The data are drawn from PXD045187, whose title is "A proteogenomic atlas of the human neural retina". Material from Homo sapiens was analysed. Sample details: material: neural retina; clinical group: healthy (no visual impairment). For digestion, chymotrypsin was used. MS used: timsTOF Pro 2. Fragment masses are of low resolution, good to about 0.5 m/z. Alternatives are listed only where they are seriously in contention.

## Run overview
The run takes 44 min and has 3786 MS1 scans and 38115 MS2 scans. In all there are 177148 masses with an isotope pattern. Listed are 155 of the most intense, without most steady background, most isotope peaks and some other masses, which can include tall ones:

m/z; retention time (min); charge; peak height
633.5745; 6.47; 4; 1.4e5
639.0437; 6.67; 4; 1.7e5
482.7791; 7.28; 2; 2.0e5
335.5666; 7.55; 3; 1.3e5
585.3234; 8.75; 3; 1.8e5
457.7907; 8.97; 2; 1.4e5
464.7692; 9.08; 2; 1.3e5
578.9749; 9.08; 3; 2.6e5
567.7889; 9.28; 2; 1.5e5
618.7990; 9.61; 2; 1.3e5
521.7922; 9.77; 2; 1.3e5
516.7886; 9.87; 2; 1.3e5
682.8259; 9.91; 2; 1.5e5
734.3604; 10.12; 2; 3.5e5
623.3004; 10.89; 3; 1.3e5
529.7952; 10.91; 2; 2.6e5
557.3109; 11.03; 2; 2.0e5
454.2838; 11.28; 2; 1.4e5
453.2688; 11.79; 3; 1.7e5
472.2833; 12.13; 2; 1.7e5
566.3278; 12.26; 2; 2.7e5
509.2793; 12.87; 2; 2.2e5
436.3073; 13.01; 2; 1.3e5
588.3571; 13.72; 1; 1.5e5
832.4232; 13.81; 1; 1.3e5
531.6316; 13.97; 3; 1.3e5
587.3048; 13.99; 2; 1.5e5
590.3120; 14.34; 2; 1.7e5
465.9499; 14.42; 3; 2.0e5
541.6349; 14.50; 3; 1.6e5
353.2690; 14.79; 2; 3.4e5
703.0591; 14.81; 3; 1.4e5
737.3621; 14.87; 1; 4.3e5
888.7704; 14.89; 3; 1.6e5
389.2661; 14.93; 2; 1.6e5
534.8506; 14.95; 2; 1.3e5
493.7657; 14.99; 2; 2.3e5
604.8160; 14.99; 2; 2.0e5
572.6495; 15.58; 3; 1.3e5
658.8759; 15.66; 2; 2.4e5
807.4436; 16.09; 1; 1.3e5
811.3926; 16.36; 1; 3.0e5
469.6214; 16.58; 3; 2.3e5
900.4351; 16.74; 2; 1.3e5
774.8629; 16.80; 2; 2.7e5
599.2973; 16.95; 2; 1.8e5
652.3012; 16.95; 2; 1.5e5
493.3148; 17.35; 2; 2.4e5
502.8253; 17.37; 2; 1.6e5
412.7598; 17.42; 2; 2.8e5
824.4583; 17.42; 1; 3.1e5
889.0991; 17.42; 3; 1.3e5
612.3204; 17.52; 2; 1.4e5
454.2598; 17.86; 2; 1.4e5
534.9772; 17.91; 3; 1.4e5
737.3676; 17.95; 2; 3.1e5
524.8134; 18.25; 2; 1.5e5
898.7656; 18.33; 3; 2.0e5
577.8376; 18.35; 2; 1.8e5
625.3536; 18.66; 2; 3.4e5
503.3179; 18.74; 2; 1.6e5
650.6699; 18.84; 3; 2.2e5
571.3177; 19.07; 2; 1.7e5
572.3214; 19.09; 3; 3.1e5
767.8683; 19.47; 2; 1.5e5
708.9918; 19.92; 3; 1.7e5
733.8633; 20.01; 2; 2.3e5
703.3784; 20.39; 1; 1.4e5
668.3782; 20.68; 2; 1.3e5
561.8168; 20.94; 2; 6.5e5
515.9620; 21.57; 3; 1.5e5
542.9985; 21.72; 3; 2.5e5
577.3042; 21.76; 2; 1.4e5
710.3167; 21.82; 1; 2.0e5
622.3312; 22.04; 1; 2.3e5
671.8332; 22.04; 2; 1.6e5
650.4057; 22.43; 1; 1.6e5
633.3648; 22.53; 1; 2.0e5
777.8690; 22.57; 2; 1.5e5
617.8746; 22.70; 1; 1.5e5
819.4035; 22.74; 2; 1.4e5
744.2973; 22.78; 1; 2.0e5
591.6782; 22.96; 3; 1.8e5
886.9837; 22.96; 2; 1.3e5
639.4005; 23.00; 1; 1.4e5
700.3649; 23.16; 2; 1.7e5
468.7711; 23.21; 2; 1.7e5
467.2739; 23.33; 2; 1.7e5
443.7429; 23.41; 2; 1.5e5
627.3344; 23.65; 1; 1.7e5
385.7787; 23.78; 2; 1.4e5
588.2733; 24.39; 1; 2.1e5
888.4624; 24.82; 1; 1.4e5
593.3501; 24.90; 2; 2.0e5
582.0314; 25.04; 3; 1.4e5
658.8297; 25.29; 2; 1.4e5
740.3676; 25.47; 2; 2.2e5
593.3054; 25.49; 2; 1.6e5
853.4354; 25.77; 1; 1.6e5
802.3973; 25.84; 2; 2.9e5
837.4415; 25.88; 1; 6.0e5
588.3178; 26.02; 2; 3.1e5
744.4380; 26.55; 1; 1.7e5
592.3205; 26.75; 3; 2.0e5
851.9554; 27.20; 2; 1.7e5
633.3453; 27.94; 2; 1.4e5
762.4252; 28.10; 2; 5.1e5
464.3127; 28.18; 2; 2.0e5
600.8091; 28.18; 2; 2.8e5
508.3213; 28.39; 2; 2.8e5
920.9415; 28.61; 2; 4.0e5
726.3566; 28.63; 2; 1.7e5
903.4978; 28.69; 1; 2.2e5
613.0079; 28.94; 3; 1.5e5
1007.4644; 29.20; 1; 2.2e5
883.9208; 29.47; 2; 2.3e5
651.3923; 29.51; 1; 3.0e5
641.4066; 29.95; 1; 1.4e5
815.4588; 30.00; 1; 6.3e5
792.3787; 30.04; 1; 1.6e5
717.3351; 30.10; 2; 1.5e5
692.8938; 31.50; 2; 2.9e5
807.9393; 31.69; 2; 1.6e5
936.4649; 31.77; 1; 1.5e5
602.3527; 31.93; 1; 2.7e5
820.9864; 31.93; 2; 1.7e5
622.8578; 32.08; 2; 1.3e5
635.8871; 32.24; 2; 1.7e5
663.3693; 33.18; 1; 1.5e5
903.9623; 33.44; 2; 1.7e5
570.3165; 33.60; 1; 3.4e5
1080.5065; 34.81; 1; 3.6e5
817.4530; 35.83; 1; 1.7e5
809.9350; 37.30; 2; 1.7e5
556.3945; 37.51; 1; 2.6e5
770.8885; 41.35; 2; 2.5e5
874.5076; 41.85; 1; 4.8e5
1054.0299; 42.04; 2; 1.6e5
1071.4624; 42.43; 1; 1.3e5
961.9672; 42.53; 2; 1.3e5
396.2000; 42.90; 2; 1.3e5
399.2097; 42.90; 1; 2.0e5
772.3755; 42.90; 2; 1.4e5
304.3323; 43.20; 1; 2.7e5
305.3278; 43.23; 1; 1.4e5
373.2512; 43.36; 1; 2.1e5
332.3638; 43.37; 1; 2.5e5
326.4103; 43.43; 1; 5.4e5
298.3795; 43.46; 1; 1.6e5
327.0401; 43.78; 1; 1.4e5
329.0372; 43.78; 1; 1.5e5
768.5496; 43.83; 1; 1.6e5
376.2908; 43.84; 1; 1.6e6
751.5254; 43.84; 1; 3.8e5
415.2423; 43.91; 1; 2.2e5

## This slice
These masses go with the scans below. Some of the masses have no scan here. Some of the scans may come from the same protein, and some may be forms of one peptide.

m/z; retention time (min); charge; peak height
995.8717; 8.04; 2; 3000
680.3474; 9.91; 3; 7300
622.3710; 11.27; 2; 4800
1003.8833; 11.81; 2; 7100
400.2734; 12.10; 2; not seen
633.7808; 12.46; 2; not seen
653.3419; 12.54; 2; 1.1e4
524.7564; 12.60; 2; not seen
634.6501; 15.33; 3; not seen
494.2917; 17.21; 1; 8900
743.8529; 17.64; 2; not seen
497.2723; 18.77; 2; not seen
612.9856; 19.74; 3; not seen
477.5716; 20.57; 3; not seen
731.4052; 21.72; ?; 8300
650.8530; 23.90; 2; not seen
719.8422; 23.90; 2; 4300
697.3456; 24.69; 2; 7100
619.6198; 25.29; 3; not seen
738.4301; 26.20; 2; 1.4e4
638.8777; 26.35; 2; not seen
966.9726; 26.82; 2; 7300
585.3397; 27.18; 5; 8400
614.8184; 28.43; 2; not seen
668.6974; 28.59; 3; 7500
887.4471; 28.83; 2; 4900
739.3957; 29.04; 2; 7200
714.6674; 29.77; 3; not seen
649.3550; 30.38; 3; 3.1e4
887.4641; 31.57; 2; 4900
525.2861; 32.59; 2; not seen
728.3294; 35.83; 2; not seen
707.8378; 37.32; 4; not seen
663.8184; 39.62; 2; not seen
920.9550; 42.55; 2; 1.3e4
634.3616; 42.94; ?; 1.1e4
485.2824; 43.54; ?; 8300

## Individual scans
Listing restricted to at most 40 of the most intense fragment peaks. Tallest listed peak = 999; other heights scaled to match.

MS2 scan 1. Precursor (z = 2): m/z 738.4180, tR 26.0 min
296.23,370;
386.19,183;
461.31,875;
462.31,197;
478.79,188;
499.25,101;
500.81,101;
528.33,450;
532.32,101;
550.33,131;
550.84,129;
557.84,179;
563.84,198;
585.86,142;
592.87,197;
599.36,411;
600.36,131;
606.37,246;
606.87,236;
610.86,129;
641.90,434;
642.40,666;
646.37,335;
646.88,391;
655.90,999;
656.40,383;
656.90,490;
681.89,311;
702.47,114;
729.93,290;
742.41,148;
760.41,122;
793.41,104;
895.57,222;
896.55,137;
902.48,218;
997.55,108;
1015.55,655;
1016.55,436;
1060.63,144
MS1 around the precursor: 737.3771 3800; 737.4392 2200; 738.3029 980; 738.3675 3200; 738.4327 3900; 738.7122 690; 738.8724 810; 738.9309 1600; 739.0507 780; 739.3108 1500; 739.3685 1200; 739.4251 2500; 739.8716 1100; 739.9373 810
Peak assignments: 461.31 y4, 462.31 y4 M+1, 499.25 b5-H2O, 606.37 b11²⁺, 610.86 y10²⁺, 646.37 b6 or y11²⁺, 655.90 b12²⁺, 681.89 y12²⁺, 702.47 y6, 902.48 b8, 997.55 b9-H2O, 1015.55 b9, 1016.55 b9 M+1, 1060.63 y9
Putative IDs:
* IAAC(cam)TEKKIPVVF (prob. 0.99)
Protein: S-formylglutathione hydrolase (ESD, P10768)

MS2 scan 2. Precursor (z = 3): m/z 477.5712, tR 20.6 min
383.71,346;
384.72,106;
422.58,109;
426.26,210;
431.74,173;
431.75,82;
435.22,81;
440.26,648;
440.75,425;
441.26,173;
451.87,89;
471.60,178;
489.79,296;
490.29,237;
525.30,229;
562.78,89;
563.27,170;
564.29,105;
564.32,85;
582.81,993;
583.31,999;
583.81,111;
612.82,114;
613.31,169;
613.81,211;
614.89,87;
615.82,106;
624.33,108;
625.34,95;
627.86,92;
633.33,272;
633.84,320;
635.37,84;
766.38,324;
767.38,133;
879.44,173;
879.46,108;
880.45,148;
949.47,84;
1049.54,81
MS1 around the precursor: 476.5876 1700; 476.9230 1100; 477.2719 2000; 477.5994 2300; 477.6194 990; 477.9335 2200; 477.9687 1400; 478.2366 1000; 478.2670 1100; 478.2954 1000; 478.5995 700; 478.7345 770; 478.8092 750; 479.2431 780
Peak assignments: 383.71 b7²⁺, 435.22 y4-H2O, 440.26 b8²⁺, 471.60 precursor-H2O³⁺, 489.79 b9²⁺, 525.30 b10²⁺, 582.81 b11²⁺, 624.33 b12-H2O²⁺, 633.33 b12²⁺, 766.38 b7, 767.38 b7 M+1, 879.44 b8, 1049.54 b10
Putative IDs:
* TNHRGAEIVADTF (prob. 0.99)
Protein: Putative hydrolase DDAH2 (DDAH2, O95865)

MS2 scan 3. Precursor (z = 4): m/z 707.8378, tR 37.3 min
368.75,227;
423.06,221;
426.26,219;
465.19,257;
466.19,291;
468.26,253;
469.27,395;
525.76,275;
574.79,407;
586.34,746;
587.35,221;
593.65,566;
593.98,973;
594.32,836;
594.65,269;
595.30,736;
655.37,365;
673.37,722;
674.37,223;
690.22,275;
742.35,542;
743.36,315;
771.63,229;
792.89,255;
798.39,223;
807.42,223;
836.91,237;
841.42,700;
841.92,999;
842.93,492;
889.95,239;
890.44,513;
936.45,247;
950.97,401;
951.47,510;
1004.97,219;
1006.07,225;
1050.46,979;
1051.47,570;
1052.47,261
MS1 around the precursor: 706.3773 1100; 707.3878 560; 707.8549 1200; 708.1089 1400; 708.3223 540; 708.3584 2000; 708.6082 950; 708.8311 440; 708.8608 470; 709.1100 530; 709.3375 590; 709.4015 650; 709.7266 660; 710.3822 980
Peak assignments: 468.26 b9²⁺, 469.27 b5-H2O, 525.76 b10²⁺, 586.34 b6, 587.35 b6 M+1, 593.98 y16³⁺, 595.30 y5, 655.37 b7-H2O, 673.37 b7, 674.37 b7 M+1, 742.35 y6, 743.36 y6 M+1, 836.91 b17²⁺, 841.42 y15²⁺, 890.44 y16²⁺, 950.97 b19²⁺, 1004.97 y18²⁺, 1050.46 b10, 1051.47 b10 M+1
Putative IDs:
* KGEATVSFDDPPSAKAAIDWFDGKEF (prob. 0.90)
Protein: RNA-binding protein FUS (FUS, P35637) (or a close relative)

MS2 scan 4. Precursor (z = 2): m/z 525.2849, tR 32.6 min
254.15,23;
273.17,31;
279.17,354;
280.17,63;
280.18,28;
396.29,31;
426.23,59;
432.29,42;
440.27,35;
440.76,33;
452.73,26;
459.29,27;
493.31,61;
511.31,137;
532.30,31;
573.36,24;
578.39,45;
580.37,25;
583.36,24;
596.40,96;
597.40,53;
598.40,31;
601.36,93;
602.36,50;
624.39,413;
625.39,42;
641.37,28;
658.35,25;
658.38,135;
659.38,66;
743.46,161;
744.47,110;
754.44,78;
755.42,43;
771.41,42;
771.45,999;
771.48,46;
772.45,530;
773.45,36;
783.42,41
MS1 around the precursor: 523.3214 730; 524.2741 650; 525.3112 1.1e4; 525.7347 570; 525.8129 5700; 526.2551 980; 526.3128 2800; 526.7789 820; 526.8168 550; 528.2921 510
Peak assignments: 279.17 y2, 396.29 b4, 426.23 y3, 440.27 y7²⁺, 493.31 b5-H2O, 511.31 b5, 596.40 a6, 624.39 b6, 625.39 b6 M+1, 743.46 a7, 754.44 b7-NH3, 755.42 b7-NH3 M+1, 771.45 b7
Putative IDs:
* LGPKDLFPY (prob. 0.65)
* LGPKDIFPY (prob. 0.30)
Mass alone cannot separate the I and L versions.
Protein: Hepatoma-derived growth factor (HDGF, P51858) (or a close relative)

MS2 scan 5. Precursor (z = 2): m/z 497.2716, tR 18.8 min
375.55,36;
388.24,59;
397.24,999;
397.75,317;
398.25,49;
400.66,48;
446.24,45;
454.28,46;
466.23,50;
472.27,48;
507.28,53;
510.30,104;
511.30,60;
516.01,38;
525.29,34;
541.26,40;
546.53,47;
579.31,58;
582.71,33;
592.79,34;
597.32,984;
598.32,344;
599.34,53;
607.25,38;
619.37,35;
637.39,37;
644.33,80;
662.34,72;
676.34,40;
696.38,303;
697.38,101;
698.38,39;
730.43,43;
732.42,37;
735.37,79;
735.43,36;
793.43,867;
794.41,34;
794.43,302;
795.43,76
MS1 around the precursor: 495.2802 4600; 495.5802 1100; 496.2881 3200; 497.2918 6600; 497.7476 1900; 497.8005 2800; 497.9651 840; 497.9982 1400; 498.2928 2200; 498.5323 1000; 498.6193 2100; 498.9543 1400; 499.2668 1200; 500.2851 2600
Peak assignments: 397.24 b4, 466.23 b5-H2O, 510.30 y5, 541.26 b6, 579.31 y6-H2O, 597.32 y6, 598.32 y6 M+1, 696.38 y7, 697.38 y7 M+1, 793.43 y8, 794.41 y8 M+1
Putative IDs:
* TVPVSGPSHL (prob. 0.99)
Protein: Putative hydrolase DDAH2 (DDAH2, O95865)

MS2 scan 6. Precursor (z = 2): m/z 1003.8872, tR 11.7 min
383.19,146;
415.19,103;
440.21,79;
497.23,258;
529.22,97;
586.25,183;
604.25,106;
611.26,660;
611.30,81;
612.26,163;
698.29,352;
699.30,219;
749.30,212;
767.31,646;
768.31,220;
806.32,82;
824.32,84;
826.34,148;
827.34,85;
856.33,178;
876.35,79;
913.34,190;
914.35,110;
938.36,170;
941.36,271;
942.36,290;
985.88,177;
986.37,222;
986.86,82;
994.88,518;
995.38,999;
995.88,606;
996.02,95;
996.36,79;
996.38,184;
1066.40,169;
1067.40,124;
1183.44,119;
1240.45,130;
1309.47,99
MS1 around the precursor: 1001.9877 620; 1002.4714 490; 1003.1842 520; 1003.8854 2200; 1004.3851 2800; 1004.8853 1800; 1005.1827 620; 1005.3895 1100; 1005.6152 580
Peak assignments: 383.19 y4, 415.19 b6-H2O, 440.21 y5, 497.23 y6, 529.22 b8-H2O, 586.25 b9-H2O, 604.25 b9, 611.26 y8, 698.29 y9, 749.30 b10-H2O, 767.31 b10, 768.31 b10 M+1, 806.32 b11-H2O, 824.32 b11, 826.34 y10, 827.34 y10 M+1, 938.36 b12, 941.36 y11, 995.38 precursor-H2O²⁺, 1066.40 b13, 1067.40 b13 M+1, 1183.44 y13, 1240.45 y14, 1309.47 b15
Putative IDs:
* SSGGGSGGGYGNQDQSGGGGSGGY (prob. 0.90)
Protein: RNA-binding protein FUS (FUS, P35637)

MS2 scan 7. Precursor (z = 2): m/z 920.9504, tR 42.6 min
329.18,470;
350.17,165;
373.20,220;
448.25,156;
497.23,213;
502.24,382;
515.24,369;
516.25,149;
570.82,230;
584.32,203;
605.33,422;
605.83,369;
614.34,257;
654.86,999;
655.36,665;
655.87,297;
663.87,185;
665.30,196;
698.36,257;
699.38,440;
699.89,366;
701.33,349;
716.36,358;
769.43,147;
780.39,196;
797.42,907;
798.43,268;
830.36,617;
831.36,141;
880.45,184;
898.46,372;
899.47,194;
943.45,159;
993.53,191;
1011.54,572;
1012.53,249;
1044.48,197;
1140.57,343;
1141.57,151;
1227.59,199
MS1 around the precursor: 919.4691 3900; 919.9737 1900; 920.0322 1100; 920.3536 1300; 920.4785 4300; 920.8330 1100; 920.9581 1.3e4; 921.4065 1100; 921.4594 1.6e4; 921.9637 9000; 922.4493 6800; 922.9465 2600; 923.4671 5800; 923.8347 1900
Peak assignments: 329.18 y2, 497.23 y4-H2O, 515.24 y4, 516.25 y4 M+1, 584.32 b6, 614.34 y5, 698.36 b7, 701.33 y6, 769.43 a8, 780.39 b8-NH3, 797.42 b8, 798.43 b8 M+1, 830.36 y7, 831.36 y7 M+1, 880.45 b9-H2O, 898.46 b9, 899.47 b9 M+1, 943.45 y8, 993.53 b10-H2O, 1011.54 b10, 1012.53 b10 M+1, 1044.48 y9, 1140.57 b11, 1141.57 b11 M+1, 1227.59 b12
Putative IDs:
* VQGLGENVTIESVADYF (prob. 0.99)
Protein: RNA-binding protein FUS (FUS, P35637)

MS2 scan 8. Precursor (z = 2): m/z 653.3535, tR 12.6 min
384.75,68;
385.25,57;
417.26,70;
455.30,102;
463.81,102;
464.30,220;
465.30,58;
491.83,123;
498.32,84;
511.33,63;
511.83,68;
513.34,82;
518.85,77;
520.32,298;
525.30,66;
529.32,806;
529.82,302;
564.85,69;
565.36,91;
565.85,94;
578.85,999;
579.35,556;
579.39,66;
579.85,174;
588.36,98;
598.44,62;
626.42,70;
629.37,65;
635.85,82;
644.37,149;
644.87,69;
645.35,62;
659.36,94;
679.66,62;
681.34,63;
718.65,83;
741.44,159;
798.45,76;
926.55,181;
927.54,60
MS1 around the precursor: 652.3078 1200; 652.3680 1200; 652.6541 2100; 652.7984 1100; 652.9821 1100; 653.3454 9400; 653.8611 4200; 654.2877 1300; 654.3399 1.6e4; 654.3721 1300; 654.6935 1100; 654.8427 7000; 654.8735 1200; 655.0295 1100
Peak assignments: 385.25 b3, 463.81 b8²⁺, 498.32 b4, 529.32 b9²⁺, 565.36 y5, 578.85 b10²⁺, 598.44 a5, 626.42 b5, 644.37 precursor-H2O²⁺, 741.44 b6, 798.45 b7, 926.55 b8, 927.54 b8 M+1
Putative IDs:
* VREIKDGKMVM (prob. 0.99)
Protein: Fatty acid-binding protein, brain (FABP7, O15540)

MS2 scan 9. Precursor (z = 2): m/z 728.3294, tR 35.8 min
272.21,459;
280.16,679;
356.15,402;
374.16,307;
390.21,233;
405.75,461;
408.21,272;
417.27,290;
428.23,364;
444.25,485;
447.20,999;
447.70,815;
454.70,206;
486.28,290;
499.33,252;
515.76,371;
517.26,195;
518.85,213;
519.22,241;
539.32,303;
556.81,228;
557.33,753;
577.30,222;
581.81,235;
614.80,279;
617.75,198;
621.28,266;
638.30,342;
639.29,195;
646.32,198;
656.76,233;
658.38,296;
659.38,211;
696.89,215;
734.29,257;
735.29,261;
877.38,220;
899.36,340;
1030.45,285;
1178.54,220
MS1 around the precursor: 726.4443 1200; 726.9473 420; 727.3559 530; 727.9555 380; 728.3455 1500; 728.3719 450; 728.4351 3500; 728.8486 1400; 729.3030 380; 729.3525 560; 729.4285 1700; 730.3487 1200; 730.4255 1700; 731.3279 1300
Peak assignments: 272.21 a2, 280.16 y2, 390.21 y3-H2O, 408.21 y3, 444.25 b4, 519.22 y4-H2O, 539.32 b5-H2O, 557.33 b5, 621.28 y5-NH3, 638.30 y5, 658.38 b6, 899.36 y7, 1030.45 b9-H2O
Putative IDs:
* WLSGLTC(cam)TEQNF (prob. 0.99)
Protein: S-formylglutathione hydrolase (ESD, P10768)

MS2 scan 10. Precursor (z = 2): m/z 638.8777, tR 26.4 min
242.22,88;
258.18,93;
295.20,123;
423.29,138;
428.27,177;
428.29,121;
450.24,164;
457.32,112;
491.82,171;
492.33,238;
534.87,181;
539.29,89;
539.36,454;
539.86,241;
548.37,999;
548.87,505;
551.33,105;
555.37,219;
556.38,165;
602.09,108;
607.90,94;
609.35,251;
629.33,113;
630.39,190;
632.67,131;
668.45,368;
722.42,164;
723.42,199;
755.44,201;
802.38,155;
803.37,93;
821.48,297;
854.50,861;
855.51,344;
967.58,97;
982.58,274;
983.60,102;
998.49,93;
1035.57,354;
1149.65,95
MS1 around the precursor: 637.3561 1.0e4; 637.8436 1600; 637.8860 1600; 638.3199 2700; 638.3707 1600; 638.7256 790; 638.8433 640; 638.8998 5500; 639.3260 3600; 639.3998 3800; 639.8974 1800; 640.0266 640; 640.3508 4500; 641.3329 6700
Peak assignments: 242.22 b2, 295.20 y2, 423.29 y3, 428.27 a4, 491.82 b9²⁺, 548.37 b10²⁺, 555.37 b5, 609.35 y5, 668.45 b6, 722.42 y6, 821.48 y7, 854.50 b8, 855.51 b8 M+1, 982.58 b9, 983.60 b9 M+1, 1035.57 y9
Putative IDs:
* KIVDVIGEKIY (prob. 0.99)
Protein: cAMP-dependent protein kinase type II-alpha regulatory subunit (PRKAR2A, P13861)

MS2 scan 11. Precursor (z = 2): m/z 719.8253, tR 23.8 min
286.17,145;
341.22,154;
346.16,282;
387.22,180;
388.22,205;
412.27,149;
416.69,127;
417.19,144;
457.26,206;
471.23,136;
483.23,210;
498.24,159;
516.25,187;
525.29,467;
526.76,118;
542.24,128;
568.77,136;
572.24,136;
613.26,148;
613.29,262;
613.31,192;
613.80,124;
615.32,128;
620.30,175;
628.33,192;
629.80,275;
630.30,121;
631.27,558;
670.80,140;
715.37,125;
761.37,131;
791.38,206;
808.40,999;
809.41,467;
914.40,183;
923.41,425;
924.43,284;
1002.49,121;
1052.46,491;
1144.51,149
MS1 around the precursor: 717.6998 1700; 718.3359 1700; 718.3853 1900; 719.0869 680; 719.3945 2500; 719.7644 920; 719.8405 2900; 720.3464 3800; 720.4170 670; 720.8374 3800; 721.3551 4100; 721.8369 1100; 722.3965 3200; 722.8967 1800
Peak assignments: 286.17 b3, 387.22 b4, 498.24 b5-H2O, 516.25 b5, 525.29 y4, 526.76 y8²⁺, 572.24 b10²⁺, 613.29 b6-H2O, 631.27 b6, 791.38 y6-NH3, 808.40 y6, 809.41 y6 M+1, 914.40 b8, 923.41 y7, 924.43 y7 M+1, 1052.46 y8
Putative IDs:
* VDATEDPWKTNY (prob. 0.99)
Protein: S-formylglutathione hydrolase (ESD, P10768)

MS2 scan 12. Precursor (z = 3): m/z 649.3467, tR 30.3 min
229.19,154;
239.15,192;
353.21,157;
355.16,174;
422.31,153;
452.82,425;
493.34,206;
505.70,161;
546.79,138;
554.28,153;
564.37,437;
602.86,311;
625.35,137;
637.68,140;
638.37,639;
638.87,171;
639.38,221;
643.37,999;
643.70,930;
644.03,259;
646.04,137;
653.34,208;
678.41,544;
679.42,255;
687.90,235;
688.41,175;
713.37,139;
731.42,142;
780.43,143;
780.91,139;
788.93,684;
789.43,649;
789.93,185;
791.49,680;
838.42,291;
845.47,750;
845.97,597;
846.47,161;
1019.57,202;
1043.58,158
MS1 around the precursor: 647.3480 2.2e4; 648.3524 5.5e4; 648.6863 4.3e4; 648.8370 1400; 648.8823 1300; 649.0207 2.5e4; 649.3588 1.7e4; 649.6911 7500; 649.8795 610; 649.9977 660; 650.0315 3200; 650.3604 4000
Peak assignments: 229.19 a2, 239.15 b2-H2O, 353.21 b3-NH3, 422.31 y3, 452.82 y8²⁺, 493.34 y4, 554.28 b5-H2O, 564.37 y5, 602.86 y11²⁺, 638.37 y12²⁺, 643.37 precursor-H2O³⁺, 653.34 b6-H2O, 678.41 y6, 679.42 y6 M+1, 687.90 y13²⁺, 731.42 y14²⁺, 788.93 y15²⁺, 791.49 y7, 838.42 b8-H2O, 845.47 y16²⁺, 1019.57 y9
Putative IDs:
* QQIDSVANADIINAAKKF (prob. 0.99)
Protein: Cytochrome b-c1 complex subunit 2, mitochondrial (UQCRC2, P22695)

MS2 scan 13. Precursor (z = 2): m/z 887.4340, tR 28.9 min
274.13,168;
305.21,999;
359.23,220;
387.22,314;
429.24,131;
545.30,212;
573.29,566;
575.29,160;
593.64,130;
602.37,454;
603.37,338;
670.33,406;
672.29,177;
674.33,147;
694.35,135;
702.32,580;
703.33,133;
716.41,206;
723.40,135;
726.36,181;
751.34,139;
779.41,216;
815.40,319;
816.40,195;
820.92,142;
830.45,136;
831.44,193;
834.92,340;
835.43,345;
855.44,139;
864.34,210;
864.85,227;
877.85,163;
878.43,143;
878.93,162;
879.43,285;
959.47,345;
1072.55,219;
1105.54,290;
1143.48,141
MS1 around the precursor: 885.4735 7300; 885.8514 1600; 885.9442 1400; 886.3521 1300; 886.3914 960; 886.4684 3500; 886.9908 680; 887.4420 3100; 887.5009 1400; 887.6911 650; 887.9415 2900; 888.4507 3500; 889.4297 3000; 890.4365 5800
Peak assignments: 274.13 b3, 305.21 y3, 359.23 a4, 387.22 b4, 545.30 a5, 573.29 b5, 602.37 y6, 674.33 a6, 694.35 y12²⁺, 702.32 b6, 703.33 b6 M+1, 716.41 y7, 779.41 y14²⁺, 815.40 b7, 816.40 b7 M+1, 830.45 y8, 834.92 b15²⁺ or y15-H2O²⁺, 878.43 precursor-H2O²⁺, 959.47 y9, 1072.55 y10
Putative IDs:
* SEGLWEIENNPTVKAS (prob. 0.99)
Protein: Hepatoma-derived growth factor (HDGF, P51858)

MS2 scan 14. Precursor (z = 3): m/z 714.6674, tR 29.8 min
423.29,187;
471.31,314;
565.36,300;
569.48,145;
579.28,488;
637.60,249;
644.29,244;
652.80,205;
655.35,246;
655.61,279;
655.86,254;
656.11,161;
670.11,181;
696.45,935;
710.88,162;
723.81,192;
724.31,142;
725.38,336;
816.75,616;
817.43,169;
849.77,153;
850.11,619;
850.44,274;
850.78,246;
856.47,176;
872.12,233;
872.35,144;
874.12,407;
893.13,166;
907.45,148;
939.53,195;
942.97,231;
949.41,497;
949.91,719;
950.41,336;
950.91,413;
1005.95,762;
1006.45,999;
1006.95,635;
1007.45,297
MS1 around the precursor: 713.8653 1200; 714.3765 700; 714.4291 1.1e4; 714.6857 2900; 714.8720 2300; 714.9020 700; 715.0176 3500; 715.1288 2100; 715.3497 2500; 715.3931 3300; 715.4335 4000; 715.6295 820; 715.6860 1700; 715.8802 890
Peak assignments: 471.31 y4, 579.28 b10²⁺, 696.45 y6, 723.81 b12²⁺, 856.47 y7, 872.12 y15²⁺, 949.91 b16²⁺, 1006.45 b17²⁺
Putative IDs:
* VWNTHADFADEC(cam)PKPELL (prob. 0.90)
Protein: Ran-specific GTPase-activating protein (RANBP1, P43487)

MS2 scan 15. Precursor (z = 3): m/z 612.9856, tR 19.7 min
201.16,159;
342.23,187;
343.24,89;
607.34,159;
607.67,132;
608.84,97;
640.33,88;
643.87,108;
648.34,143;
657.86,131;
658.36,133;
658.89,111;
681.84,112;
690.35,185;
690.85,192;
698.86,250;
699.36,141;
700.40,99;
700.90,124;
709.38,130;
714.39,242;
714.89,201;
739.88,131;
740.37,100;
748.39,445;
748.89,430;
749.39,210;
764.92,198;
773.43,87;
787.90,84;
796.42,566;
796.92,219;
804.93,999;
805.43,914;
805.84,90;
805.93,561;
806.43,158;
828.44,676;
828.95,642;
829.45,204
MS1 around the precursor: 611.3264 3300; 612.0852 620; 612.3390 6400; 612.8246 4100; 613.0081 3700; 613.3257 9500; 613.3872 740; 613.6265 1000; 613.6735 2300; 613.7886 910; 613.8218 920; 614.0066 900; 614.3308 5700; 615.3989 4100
Peak assignments: 201.16 a2, 342.23 b3, 607.34 precursor-H2O³⁺, 648.34 y11²⁺, 698.86 y12²⁺, 709.38 y6, 748.39 y13²⁺, 804.93 y14²⁺, 828.44 b15²⁺
Putative IDs:
* DILVTKDNQTRSVGQY (prob. 0.90)
Protein: cAMP-dependent protein kinase type II-alpha regulatory subunit (PRKAR2A, P13861)

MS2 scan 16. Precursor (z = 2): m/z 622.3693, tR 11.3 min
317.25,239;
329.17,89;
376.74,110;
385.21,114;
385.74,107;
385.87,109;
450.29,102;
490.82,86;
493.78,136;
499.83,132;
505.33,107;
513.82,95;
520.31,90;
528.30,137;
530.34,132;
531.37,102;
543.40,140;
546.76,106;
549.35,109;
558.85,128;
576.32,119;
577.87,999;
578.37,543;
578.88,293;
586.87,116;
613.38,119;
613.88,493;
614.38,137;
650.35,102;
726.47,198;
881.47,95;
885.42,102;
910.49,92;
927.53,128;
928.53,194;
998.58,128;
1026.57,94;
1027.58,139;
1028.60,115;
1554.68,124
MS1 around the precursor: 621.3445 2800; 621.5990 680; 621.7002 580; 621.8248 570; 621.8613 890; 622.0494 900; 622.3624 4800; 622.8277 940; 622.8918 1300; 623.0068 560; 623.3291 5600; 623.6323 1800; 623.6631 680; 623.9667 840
Peak assignments: 317.25 b2, 450.29 b7²⁺, 499.83 b8²⁺, 528.30 y5-NH3, 543.40 b4, 613.38 precursor-H2O²⁺, 881.47 b7-H2O, 927.53 y8, 998.58 b8
Putative IDs:
* C(cam)RLLRISVIN (prob. 0.85)
* other (prob. 0.15)

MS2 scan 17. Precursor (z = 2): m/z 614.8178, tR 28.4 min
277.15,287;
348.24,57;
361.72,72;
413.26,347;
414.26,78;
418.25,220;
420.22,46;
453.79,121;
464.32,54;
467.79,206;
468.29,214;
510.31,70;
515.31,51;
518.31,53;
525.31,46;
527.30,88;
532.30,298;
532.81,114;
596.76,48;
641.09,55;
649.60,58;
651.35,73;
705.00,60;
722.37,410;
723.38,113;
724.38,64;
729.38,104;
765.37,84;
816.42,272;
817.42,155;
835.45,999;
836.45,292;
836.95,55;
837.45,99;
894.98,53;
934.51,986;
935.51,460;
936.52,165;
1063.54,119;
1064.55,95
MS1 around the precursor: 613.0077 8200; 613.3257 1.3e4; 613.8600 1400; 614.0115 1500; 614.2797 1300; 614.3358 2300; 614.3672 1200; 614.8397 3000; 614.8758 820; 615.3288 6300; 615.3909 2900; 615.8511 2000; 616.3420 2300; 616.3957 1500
Peak assignments: 277.15 y2-H2O, 361.72 b6²⁺, 413.26 b3, 414.26 b3 M+1, 418.25 b7²⁺, 467.79 b8²⁺, 510.31 b4, 532.30 b9²⁺, 722.37 b6, 723.38 b6 M+1, 816.42 y7, 835.45 b7, 836.45 b7 M+1, 934.51 b8, 935.51 b8 M+1, 1063.54 b9, 1064.55 b9 M+1
Putative IDs:
* RQQPPDLVEF (prob. 0.99)
Protein: cAMP-dependent protein kinase type II-alpha regulatory subunit (PRKAR2A, P13861)

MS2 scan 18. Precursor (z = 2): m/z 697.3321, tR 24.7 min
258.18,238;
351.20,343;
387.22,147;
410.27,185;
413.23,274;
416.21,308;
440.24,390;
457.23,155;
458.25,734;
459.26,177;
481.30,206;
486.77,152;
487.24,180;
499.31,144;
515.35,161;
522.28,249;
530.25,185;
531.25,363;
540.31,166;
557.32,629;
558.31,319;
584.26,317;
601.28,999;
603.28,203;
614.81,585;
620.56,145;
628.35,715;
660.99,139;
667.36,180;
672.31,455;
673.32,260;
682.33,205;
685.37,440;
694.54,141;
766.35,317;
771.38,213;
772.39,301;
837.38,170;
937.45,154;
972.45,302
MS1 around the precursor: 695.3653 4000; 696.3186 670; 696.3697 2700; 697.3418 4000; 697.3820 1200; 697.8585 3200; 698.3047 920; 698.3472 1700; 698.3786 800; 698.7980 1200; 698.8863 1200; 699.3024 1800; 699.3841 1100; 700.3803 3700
Peak assignments: 351.20 y3, 387.22 b4, 440.24 b5-H2O, 458.25 b5, 459.26 b5 M+1, 540.31 b6-NH3, 557.32 b6, 628.35 b7, 667.36 b8-H2O, 685.37 b8, 766.35 y8, 772.39 b9, 837.38 y9, 972.45 b11
Putative IDs:
* VAESAVAGSAEANAF (prob. 0.99)
Protein: Cytochrome b-c1 complex subunit 2, mitochondrial (UQCRC2, P22695)

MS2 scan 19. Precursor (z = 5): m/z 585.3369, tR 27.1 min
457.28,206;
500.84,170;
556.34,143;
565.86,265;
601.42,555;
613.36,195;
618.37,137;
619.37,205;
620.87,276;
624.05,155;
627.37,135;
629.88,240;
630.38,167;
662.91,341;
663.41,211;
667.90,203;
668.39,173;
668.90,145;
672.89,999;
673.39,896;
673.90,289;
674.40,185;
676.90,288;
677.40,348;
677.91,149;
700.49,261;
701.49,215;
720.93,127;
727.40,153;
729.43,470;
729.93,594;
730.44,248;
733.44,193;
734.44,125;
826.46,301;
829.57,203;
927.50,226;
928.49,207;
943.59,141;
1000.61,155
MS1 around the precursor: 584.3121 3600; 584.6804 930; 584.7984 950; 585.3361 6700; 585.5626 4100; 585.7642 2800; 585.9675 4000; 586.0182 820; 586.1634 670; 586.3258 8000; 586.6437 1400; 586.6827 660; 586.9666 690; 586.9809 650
Peak assignments: 457.28 b4, 500.84 y9²⁺, 556.34 b5, 601.42 y5, 613.36 b6, 627.37 b12²⁺, 667.90 b13-H2O²⁺, 672.89 y12²⁺, 676.90 b13²⁺, 700.49 y6, 727.40 b7, 729.43 y13²⁺, 733.44 b14²⁺, 826.46 b8, 927.50 b9, 943.59 y8, 1000.61 y9
Putative IDs:
* ATRQVGNVTKPTVIISQEGDKVVIRTL (prob. 0.99)
Protein: Fatty acid-binding protein, brain (FABP7, O15540)

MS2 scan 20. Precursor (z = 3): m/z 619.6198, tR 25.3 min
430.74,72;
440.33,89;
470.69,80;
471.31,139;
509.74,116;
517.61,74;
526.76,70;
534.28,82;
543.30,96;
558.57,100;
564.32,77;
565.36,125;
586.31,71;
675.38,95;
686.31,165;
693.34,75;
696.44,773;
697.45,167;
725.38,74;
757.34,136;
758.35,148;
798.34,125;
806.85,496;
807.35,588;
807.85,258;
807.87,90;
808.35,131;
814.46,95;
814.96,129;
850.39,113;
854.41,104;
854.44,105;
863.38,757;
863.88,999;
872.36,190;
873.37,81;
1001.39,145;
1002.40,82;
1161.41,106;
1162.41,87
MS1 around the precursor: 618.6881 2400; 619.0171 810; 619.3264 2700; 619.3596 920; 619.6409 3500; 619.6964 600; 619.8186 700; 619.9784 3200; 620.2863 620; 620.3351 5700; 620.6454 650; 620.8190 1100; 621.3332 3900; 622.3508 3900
Compared with scan 14, the neutral mass is about 285.14 Da lighter. Recurring here: scan 14's y4 and y6. Moved by the same mass, divided by the ion's charge: scan 14's b16²⁺ to 806.85 (b14²⁺ here), b17²⁺ to 863.38 (b15²⁺ here).
Peak assignments: 471.31 y4, 586.31 y10²⁺, 686.31 b6, 696.44 y6, 697.45 y6 M+1, 757.34 b7, 806.85 b14²⁺, 854.41 b15-H2O²⁺ or b8-H2O, 863.38 b15²⁺, 872.36 b8, 873.37 b8 M+1, 1001.39 b9, 1002.40 b9 M+1, 1161.41 b10, 1162.41 b10 M+1
Putative IDs:
* NTHADFADEC(cam)PKPELL (prob. 0.99)
Protein: Ran-specific GTPase-activating protein (RANBP1, P43487)

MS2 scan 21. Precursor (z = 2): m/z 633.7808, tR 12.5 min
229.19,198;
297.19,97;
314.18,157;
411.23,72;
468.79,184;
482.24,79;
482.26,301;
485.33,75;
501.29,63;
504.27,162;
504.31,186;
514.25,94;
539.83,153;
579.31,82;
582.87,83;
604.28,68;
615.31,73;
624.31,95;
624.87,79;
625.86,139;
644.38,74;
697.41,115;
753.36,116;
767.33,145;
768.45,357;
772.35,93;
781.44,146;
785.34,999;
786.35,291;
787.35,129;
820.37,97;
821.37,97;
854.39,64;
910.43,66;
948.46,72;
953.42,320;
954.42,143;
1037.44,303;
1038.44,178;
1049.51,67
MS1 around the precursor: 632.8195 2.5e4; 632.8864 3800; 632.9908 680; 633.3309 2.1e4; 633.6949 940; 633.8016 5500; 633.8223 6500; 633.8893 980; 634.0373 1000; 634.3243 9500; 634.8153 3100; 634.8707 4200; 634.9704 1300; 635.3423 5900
Peak assignments: 297.19 b3-NH3, 314.18 b3, 411.23 b4, 482.26 b5, 514.25 y5, 579.31 b6, 624.87 precursor-H2O²⁺, 753.36 b8, 767.33 y8-H2O, 785.34 y8, 786.35 y8 M+1, 854.39 b9, 953.42 y10, 954.42 y10 M+1
Putative IDs:
* GQQPAPSSTSGSY (prob. 0.99)
Protein: RNA-binding protein FUS (FUS, P35637)

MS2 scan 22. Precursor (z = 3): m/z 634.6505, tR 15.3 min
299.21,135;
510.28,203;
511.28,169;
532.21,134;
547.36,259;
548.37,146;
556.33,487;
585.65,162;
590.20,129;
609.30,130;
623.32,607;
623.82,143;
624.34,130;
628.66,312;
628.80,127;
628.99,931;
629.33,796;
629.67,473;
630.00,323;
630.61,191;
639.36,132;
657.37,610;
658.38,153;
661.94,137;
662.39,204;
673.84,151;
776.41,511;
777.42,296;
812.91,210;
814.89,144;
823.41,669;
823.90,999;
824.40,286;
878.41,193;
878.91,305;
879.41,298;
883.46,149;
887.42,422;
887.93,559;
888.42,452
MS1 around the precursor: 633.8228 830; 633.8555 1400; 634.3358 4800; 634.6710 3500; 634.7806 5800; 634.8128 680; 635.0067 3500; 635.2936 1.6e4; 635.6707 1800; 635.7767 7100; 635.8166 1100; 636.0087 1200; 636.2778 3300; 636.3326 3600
Peak assignments: 510.28 y8²⁺, 547.36 y4, 556.33 b5, 623.32 y10²⁺, 628.99 precursor-H2O³⁺, 639.36 b6-H2O, 657.37 b6, 658.38 b6 M+1, 662.39 y5, 673.84 y11²⁺, 776.41 y6, 777.42 y6 M+1, 812.91 b14²⁺, 823.41 y14²⁺, 878.41 y15-H2O²⁺, 883.46 b8, 887.42 y15²⁺
Putative IDs:
* KQGIETPEDQNDLRKM (prob. 0.99)
Protein: Splicing factor 1 (SF1, Q15637)

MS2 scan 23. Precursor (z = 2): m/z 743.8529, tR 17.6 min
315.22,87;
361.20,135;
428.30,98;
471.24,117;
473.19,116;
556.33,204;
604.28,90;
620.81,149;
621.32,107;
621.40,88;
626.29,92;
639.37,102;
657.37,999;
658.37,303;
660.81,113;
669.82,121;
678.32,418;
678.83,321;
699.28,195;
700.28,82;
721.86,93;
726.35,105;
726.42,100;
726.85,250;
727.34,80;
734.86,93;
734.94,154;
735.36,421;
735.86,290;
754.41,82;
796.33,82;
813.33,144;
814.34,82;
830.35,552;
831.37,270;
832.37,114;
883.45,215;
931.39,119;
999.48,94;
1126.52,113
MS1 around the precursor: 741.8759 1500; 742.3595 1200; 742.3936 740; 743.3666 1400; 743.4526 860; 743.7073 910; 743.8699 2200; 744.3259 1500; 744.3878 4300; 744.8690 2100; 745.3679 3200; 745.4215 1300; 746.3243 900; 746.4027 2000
Compared with scan 22, this peptide measures about 415.24 Da lighter. The peaks in common include scan 22's b5, b6 and b8. Moved by the same mass: scan 22's y6 to 361.20 (y3 here).
Peak assignments: 361.20 y3, 471.24 y4-H2O, 556.33 b5, 604.28 y5, 620.81 b11²⁺, 639.37 b6-H2O, 657.37 b6, 658.37 b6 M+1, 678.32 b12²⁺, 726.42 a7, 734.94 precursor-H2O²⁺, 754.41 b7, 813.33 y7-NH3, 814.34 y7-NH3 M+1, 830.35 y7, 831.37 y7 M+1, 883.45 b8, 931.39 y8, 1126.52 b10
Putative IDs:
* KQGIETPEDQNDL (prob. 0.99)
Protein: Splicing factor 1 (SF1, Q15637)

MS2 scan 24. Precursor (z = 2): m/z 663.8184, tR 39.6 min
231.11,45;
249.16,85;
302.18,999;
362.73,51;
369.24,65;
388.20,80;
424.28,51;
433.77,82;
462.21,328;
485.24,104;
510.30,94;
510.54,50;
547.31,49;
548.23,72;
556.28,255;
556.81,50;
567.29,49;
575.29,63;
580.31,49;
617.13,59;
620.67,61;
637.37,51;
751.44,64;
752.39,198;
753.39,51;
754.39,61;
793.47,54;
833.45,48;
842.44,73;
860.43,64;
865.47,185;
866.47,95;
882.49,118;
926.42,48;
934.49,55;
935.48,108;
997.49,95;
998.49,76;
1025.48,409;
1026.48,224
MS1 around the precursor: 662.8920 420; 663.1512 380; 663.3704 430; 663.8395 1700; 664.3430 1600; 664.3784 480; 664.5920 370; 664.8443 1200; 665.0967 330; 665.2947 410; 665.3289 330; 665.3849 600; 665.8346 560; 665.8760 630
Peak assignments: 302.18 y2, 424.28 b4-H2O, 462.21 y3, 556.28 b5, 575.29 y4, 752.39 b7, 865.47 b8, 866.47 b8 M+1, 997.49 a9, 1025.48 b9, 1026.48 b9 M+1
Putative IDs:
* APIC(cam)NPVLC(cam)PW (prob. 0.90)
Protein: S-formylglutathione hydrolase (ESD, P10768)

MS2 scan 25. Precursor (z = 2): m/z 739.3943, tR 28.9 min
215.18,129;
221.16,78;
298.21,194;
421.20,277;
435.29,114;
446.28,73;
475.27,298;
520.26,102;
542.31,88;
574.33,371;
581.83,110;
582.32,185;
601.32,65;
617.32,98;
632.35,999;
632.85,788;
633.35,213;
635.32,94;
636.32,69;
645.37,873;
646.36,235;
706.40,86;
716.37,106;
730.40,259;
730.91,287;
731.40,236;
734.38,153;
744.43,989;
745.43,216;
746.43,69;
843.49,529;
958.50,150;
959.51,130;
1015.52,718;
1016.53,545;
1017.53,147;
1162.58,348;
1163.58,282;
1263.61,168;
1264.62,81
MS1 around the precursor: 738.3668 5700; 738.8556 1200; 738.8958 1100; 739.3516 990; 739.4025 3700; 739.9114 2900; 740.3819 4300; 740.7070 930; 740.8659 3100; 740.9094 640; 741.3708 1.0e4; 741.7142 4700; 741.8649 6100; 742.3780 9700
Peak assignments: 215.18 b2, 298.21 b3-H2O, 435.29 a4, 446.28 b4-NH3, 475.27 y3, 520.26 b5, 574.33 y4, 581.83 y10²⁺, 617.32 b6-H2O, 632.35 y11²⁺, 635.32 b6, 645.37 y5, 646.36 y5 M+1, 706.40 a7, 716.37 b7-H2O, 730.40 precursor-H2O²⁺, 734.38 b7, 744.43 y6, 745.43 y6 M+1, 843.49 y7, 958.50 y8, 1015.52 y9, 1016.53 y9 M+1, 1162.58 y10, 1163.58 y10 M+1, 1263.61 y11, 1264.62 y11 M+1
Putative IDs:
* TLTFGDVVAVRHY (prob. 0.99)
Protein: Fatty acid-binding protein, brain (FABP7, O15540)

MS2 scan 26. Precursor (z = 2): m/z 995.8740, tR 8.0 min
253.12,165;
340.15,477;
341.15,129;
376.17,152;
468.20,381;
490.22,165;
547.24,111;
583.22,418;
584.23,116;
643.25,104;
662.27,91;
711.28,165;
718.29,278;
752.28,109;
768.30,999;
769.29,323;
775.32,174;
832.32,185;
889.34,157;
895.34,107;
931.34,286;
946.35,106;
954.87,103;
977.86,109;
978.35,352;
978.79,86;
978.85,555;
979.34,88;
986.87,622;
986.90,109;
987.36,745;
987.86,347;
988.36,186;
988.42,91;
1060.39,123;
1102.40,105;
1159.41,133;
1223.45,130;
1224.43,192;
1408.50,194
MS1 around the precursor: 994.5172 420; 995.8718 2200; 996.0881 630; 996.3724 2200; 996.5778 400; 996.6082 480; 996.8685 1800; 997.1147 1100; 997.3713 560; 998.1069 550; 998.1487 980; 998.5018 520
Peak assignments: 253.12 y2, 340.15 y3, 376.17 b4, 468.20 y4, 490.22 b6, 547.24 b7, 583.22 y5, 584.23 y5 M+1, 643.25 b9-H2O, 711.28 y6, 718.29 b10, 768.30 y7, 769.29 y7 M+1, 775.32 b11, 832.32 b12, 889.34 b13, 931.34 y8, 946.35 b14, 987.36 precursor-H2O²⁺, 1060.39 b15, 1102.40 y10, 1159.41 y11, 1223.45 b16, 1408.50 b18
Putative IDs:
* NSSSGGGGGGGGGGNYGQDQSSM(ox) (prob. 0.99)
Protein: RNA-binding protein FUS (FUS, P35637)

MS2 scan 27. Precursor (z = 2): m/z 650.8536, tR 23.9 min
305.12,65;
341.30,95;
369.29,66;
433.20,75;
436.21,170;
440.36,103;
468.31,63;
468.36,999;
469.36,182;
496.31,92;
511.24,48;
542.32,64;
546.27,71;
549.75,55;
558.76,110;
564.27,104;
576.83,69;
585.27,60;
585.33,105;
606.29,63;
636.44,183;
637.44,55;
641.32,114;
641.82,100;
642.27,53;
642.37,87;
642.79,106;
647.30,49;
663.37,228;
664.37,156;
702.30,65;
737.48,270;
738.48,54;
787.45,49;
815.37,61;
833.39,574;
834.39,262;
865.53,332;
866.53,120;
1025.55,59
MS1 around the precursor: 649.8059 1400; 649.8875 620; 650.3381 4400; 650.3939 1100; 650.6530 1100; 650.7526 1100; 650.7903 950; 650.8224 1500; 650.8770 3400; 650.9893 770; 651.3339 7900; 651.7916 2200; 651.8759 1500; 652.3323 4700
Peak assignments: 341.30 a3, 369.29 b3, 436.21 y4, 440.36 a4, 468.36 b4, 469.36 b4 M+1, 546.27 y5-H2O, 564.27 y5, 585.33 b11²⁺, 636.44 b6, 637.44 b6 M+1, 641.82 precursor-H2O²⁺, 647.30 y6-H2O, 737.48 b7, 738.48 b7 M+1, 815.37 y8-H2O, 833.39 y8, 834.39 y8 M+1, 865.53 b8, 866.53 b8 M+1, 1025.55 b9
Putative IDs:
* RLVVPATQC(cam)GSL (prob. 0.99)
Protein: Poly(rC)-binding protein 1 (PCBP1, Q15365)

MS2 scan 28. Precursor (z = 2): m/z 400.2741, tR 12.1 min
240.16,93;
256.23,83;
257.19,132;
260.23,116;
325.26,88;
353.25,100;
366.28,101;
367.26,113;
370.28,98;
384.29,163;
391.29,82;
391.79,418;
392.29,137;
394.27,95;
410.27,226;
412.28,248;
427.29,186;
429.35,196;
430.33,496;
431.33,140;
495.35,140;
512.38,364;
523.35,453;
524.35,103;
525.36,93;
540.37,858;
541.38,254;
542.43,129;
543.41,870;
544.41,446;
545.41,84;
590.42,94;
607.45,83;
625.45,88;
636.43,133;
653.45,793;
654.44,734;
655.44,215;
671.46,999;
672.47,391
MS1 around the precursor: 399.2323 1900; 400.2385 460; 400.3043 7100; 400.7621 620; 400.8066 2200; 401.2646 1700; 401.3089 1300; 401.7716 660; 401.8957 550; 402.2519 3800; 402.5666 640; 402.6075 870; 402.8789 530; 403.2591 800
Peak assignments: 240.16 b2-NH3, 257.19 b2, 260.23 y2, 353.25 b3-NH3, 370.28 b3, 391.29 precursor-H2O²⁺, 410.27 b4-NH3, 427.29 b4, 430.33 y4, 431.33 y4 M+1, 523.35 b5-NH3, 524.35 b5-NH3 M+1, 540.37 b5, 541.38 b5 M+1, 543.41 y5, 636.43 b6-NH3, 653.45 b6, 671.46 y6, 672.47 y6 M+1
Putative IDs:
* KQIGIIK (prob. 0.99)
Protein: RNA-binding protein FUS (FUS, P35637) (or a close relative)

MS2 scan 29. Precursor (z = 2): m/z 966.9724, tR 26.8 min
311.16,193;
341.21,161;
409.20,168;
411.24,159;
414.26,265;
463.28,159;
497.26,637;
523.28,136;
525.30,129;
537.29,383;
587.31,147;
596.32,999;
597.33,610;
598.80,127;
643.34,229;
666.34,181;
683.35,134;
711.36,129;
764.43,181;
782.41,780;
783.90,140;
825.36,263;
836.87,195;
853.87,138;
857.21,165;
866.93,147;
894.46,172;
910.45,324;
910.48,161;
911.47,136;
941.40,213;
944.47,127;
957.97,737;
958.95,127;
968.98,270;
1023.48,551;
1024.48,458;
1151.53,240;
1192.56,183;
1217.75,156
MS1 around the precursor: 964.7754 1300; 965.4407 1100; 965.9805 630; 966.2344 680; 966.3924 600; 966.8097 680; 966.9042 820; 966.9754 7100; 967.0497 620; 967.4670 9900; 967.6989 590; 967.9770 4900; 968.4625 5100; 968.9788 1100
Peak assignments: 341.21 a4, 409.20 y3, 497.26 b5, 537.29 y4, 596.32 b6, 666.34 b7-NH3, 683.35 b7, 764.43 b8-H2O, 782.41 b8, 910.45 b9, 957.97 precursor-H2O²⁺, 1023.48 y8, 1024.48 y8 M+1, 1151.53 y9
Putative IDs:
* APEAQVSVQPNFQQDKF (prob. 0.90)
* LSAPRADAKAYSDPSTGEP (prob. 0.05)
More than one peptide fits the precursor and some of the fragments.
Protein: Prostaglandin-H2 D-isomerase (PTGDS, P41222)

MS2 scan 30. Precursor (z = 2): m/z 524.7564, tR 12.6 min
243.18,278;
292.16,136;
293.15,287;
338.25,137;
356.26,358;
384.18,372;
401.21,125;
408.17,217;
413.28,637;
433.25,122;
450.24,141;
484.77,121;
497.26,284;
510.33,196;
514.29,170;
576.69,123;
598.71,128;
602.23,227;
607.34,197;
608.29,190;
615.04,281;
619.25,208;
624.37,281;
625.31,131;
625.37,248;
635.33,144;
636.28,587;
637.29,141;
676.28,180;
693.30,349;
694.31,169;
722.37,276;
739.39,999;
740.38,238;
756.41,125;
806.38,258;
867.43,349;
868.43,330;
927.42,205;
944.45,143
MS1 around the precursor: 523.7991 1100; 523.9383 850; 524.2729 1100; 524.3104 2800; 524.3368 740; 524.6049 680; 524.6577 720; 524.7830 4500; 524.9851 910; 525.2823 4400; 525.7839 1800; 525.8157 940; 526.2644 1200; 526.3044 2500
Peak assignments: 243.18 b2, 292.16 y2-H2O, 293.15 y2-NH3, 338.25 b3-H2O, 356.26 b3, 408.17 y3-NH3, 413.28 b4, 510.33 b5, 607.34 b6-NH3, 619.25 y5-NH3, 624.37 b6, 625.31 b6 M+1, 636.28 y5, 637.29 y5 M+1, 676.28 y6-NH3, 693.30 y6, 694.31 y6 M+1, 722.37 b7-NH3, 739.39 b7, 740.38 b7 M+1, 806.38 y7, 867.43 b8
Putative IDs:
* NKLGPNDQY (prob. 0.99)
Protein: Cytochrome c oxidase subunit NDUFA4 (NDUFA4, O00483)

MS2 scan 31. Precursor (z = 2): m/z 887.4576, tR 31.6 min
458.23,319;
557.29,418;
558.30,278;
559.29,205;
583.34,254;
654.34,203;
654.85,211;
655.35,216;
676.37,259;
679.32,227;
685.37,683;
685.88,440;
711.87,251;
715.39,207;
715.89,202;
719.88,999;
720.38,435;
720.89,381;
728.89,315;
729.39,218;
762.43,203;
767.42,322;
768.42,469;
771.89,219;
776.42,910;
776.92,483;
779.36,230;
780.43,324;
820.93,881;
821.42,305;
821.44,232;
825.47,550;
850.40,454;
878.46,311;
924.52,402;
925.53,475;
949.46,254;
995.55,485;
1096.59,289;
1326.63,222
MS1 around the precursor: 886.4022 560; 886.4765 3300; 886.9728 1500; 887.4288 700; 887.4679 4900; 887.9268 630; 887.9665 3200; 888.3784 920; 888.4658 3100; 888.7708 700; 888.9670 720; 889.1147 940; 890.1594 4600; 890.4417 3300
Peak assignments: 583.34 a6, 685.37 b14²⁺, 728.89 b15²⁺, 779.36 y7, 821.44 y16-H2O²⁺, 825.47 b8, 850.40 y8, 878.46 precursor-H2O²⁺, 924.52 b9, 949.46 y9, 995.55 b10, 1096.59 b11
Putative IDs:
* NTPRAATIVATSEGSLW (prob. 0.90)
Protein: cAMP-dependent protein kinase type II-alpha regulatory subunit (PRKAR2A, P13861)

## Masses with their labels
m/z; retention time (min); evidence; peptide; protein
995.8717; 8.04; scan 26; NSSSGGGGGGGGGGNYGQDQSSM(ox); FUS
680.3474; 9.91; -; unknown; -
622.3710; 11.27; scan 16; C(cam)RLLRISVIN; -
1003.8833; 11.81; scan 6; SSGGGSGGGYGNQDQSGGGGSGGY; FUS
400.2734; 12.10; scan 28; KQIGIIK; FUS (or a close relative)
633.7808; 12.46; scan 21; GQQPAPSSTSGSY; FUS
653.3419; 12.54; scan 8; VREIKDGKMVM; FABP7
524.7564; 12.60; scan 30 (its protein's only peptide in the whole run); NKLGPNDQY; NDUFA4 (rests on one peptide)
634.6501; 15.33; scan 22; KQGIETPEDQNDLRKM; SF1
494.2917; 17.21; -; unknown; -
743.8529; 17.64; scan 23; KQGIETPEDQNDL; SF1
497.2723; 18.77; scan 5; TVPVSGPSHL; DDAH2
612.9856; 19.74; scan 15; DILVTKDNQTRSVGQY; PRKAR2A
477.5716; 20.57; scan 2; TNHRGAEIVADTF; DDAH2
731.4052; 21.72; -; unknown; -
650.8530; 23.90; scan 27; RLVVPATQC(cam)GSL; PCBP1
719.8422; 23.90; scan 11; VDATEDPWKTNY; ESD
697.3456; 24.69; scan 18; VAESAVAGSAEANAF; UQCRC2
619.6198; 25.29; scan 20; NTHADFADEC(cam)PKPELL; RANBP1
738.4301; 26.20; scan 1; IAAC(cam)TEKKIPVVF; ESD
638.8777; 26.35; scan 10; KIVDVIGEKIY; PRKAR2A
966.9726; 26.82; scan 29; APEAQVSVQPNFQQDKF; PTGDS
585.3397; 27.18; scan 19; ATRQVGNVTKPTVIISQEGDKVVIRTL; FABP7
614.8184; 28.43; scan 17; RQQPPDLVEF; PRKAR2A
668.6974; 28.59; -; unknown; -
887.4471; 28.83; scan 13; SEGLWEIENNPTVKAS; HDGF
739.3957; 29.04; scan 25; TLTFGDVVAVRHY; FABP7
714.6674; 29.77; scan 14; VWNTHADFADEC(cam)PKPELL; RANBP1
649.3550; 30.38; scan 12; QQIDSVANADIINAAKKF; UQCRC2
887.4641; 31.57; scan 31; NTPRAATIVATSEGSLW; PRKAR2A
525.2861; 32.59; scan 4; LGPKDLFPY (I or L uncertain); HDGF (or a close relative)
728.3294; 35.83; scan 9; WLSGLTC(cam)TEQNF; ESD
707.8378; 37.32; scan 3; KGEATVSFDDPPSAKAAIDWFDGKEF; FUS (or a close relative)
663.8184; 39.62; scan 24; APIC(cam)NPVLC(cam)PW; ESD
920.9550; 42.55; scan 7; VQGLGENVTIESVADYF; FUS
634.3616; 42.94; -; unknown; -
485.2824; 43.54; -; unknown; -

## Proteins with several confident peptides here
- Scans 1, 9, 11 and 24: 4 peptides of S-formylglutathione hydrolase (ESD, P10768). These scans cover residues 50-61, 107-118, 173-183 and 240-252 of its 282 residues.
- Scans 2 and 5: 2 peptides of Putative hydrolase DDAH2 (DDAH2, O95865). These scans cover residues 144-156 and 163-172 of its 285 residues.
- Scans 3, 6, 7, 21, 26 and 28: 6 peptides of RNA-binding protein FUS (FUS, P35637). These scans cover residues 101-113, 162-208, 289-312 and 334-359 of its 526 residues. 2 of the peptides could also come from a close relative.
- Scans 4 and 13: 2 peptides of Hepatoma-derived growth factor (HDGF, P51858). These scans cover residues 58-66 and 83-98 of its 240 residues. 1 of the peptides could also come from a close relative.
- Scans 8, 19 and 25: 3 peptides of Fatty acid-binding protein, brain (FABP7, O15540). These scans cover residues 29-55 and 106-129 of its 132 residues.
- Scans 10, 15, 17 and 31: 4 peptides of cAMP-dependent protein kinase type II-alpha regulatory subunit (PRKAR2A, P13861). These scans cover residues 23-32, 185-200, 214-230 and 272-282 of its 404 residues.
- Scans 12 and 18: 2 peptides of Cytochrome b-c1 complex subunit 2, mitochondrial (UQCRC2, P22695). These scans cover residues 272-286 and 414-431 of its 453 residues.
- Scans 14 and 20: 2 peptides of Ran-specific GTPase-activating protein (RANBP1, P43487). These scans cover residues 121-138 of its 201 residues.
- Scans 22 and 23: 2 peptides of Splicing factor 1 (SF1, Q15637). These scans cover residues 227-242 of its 639 residues.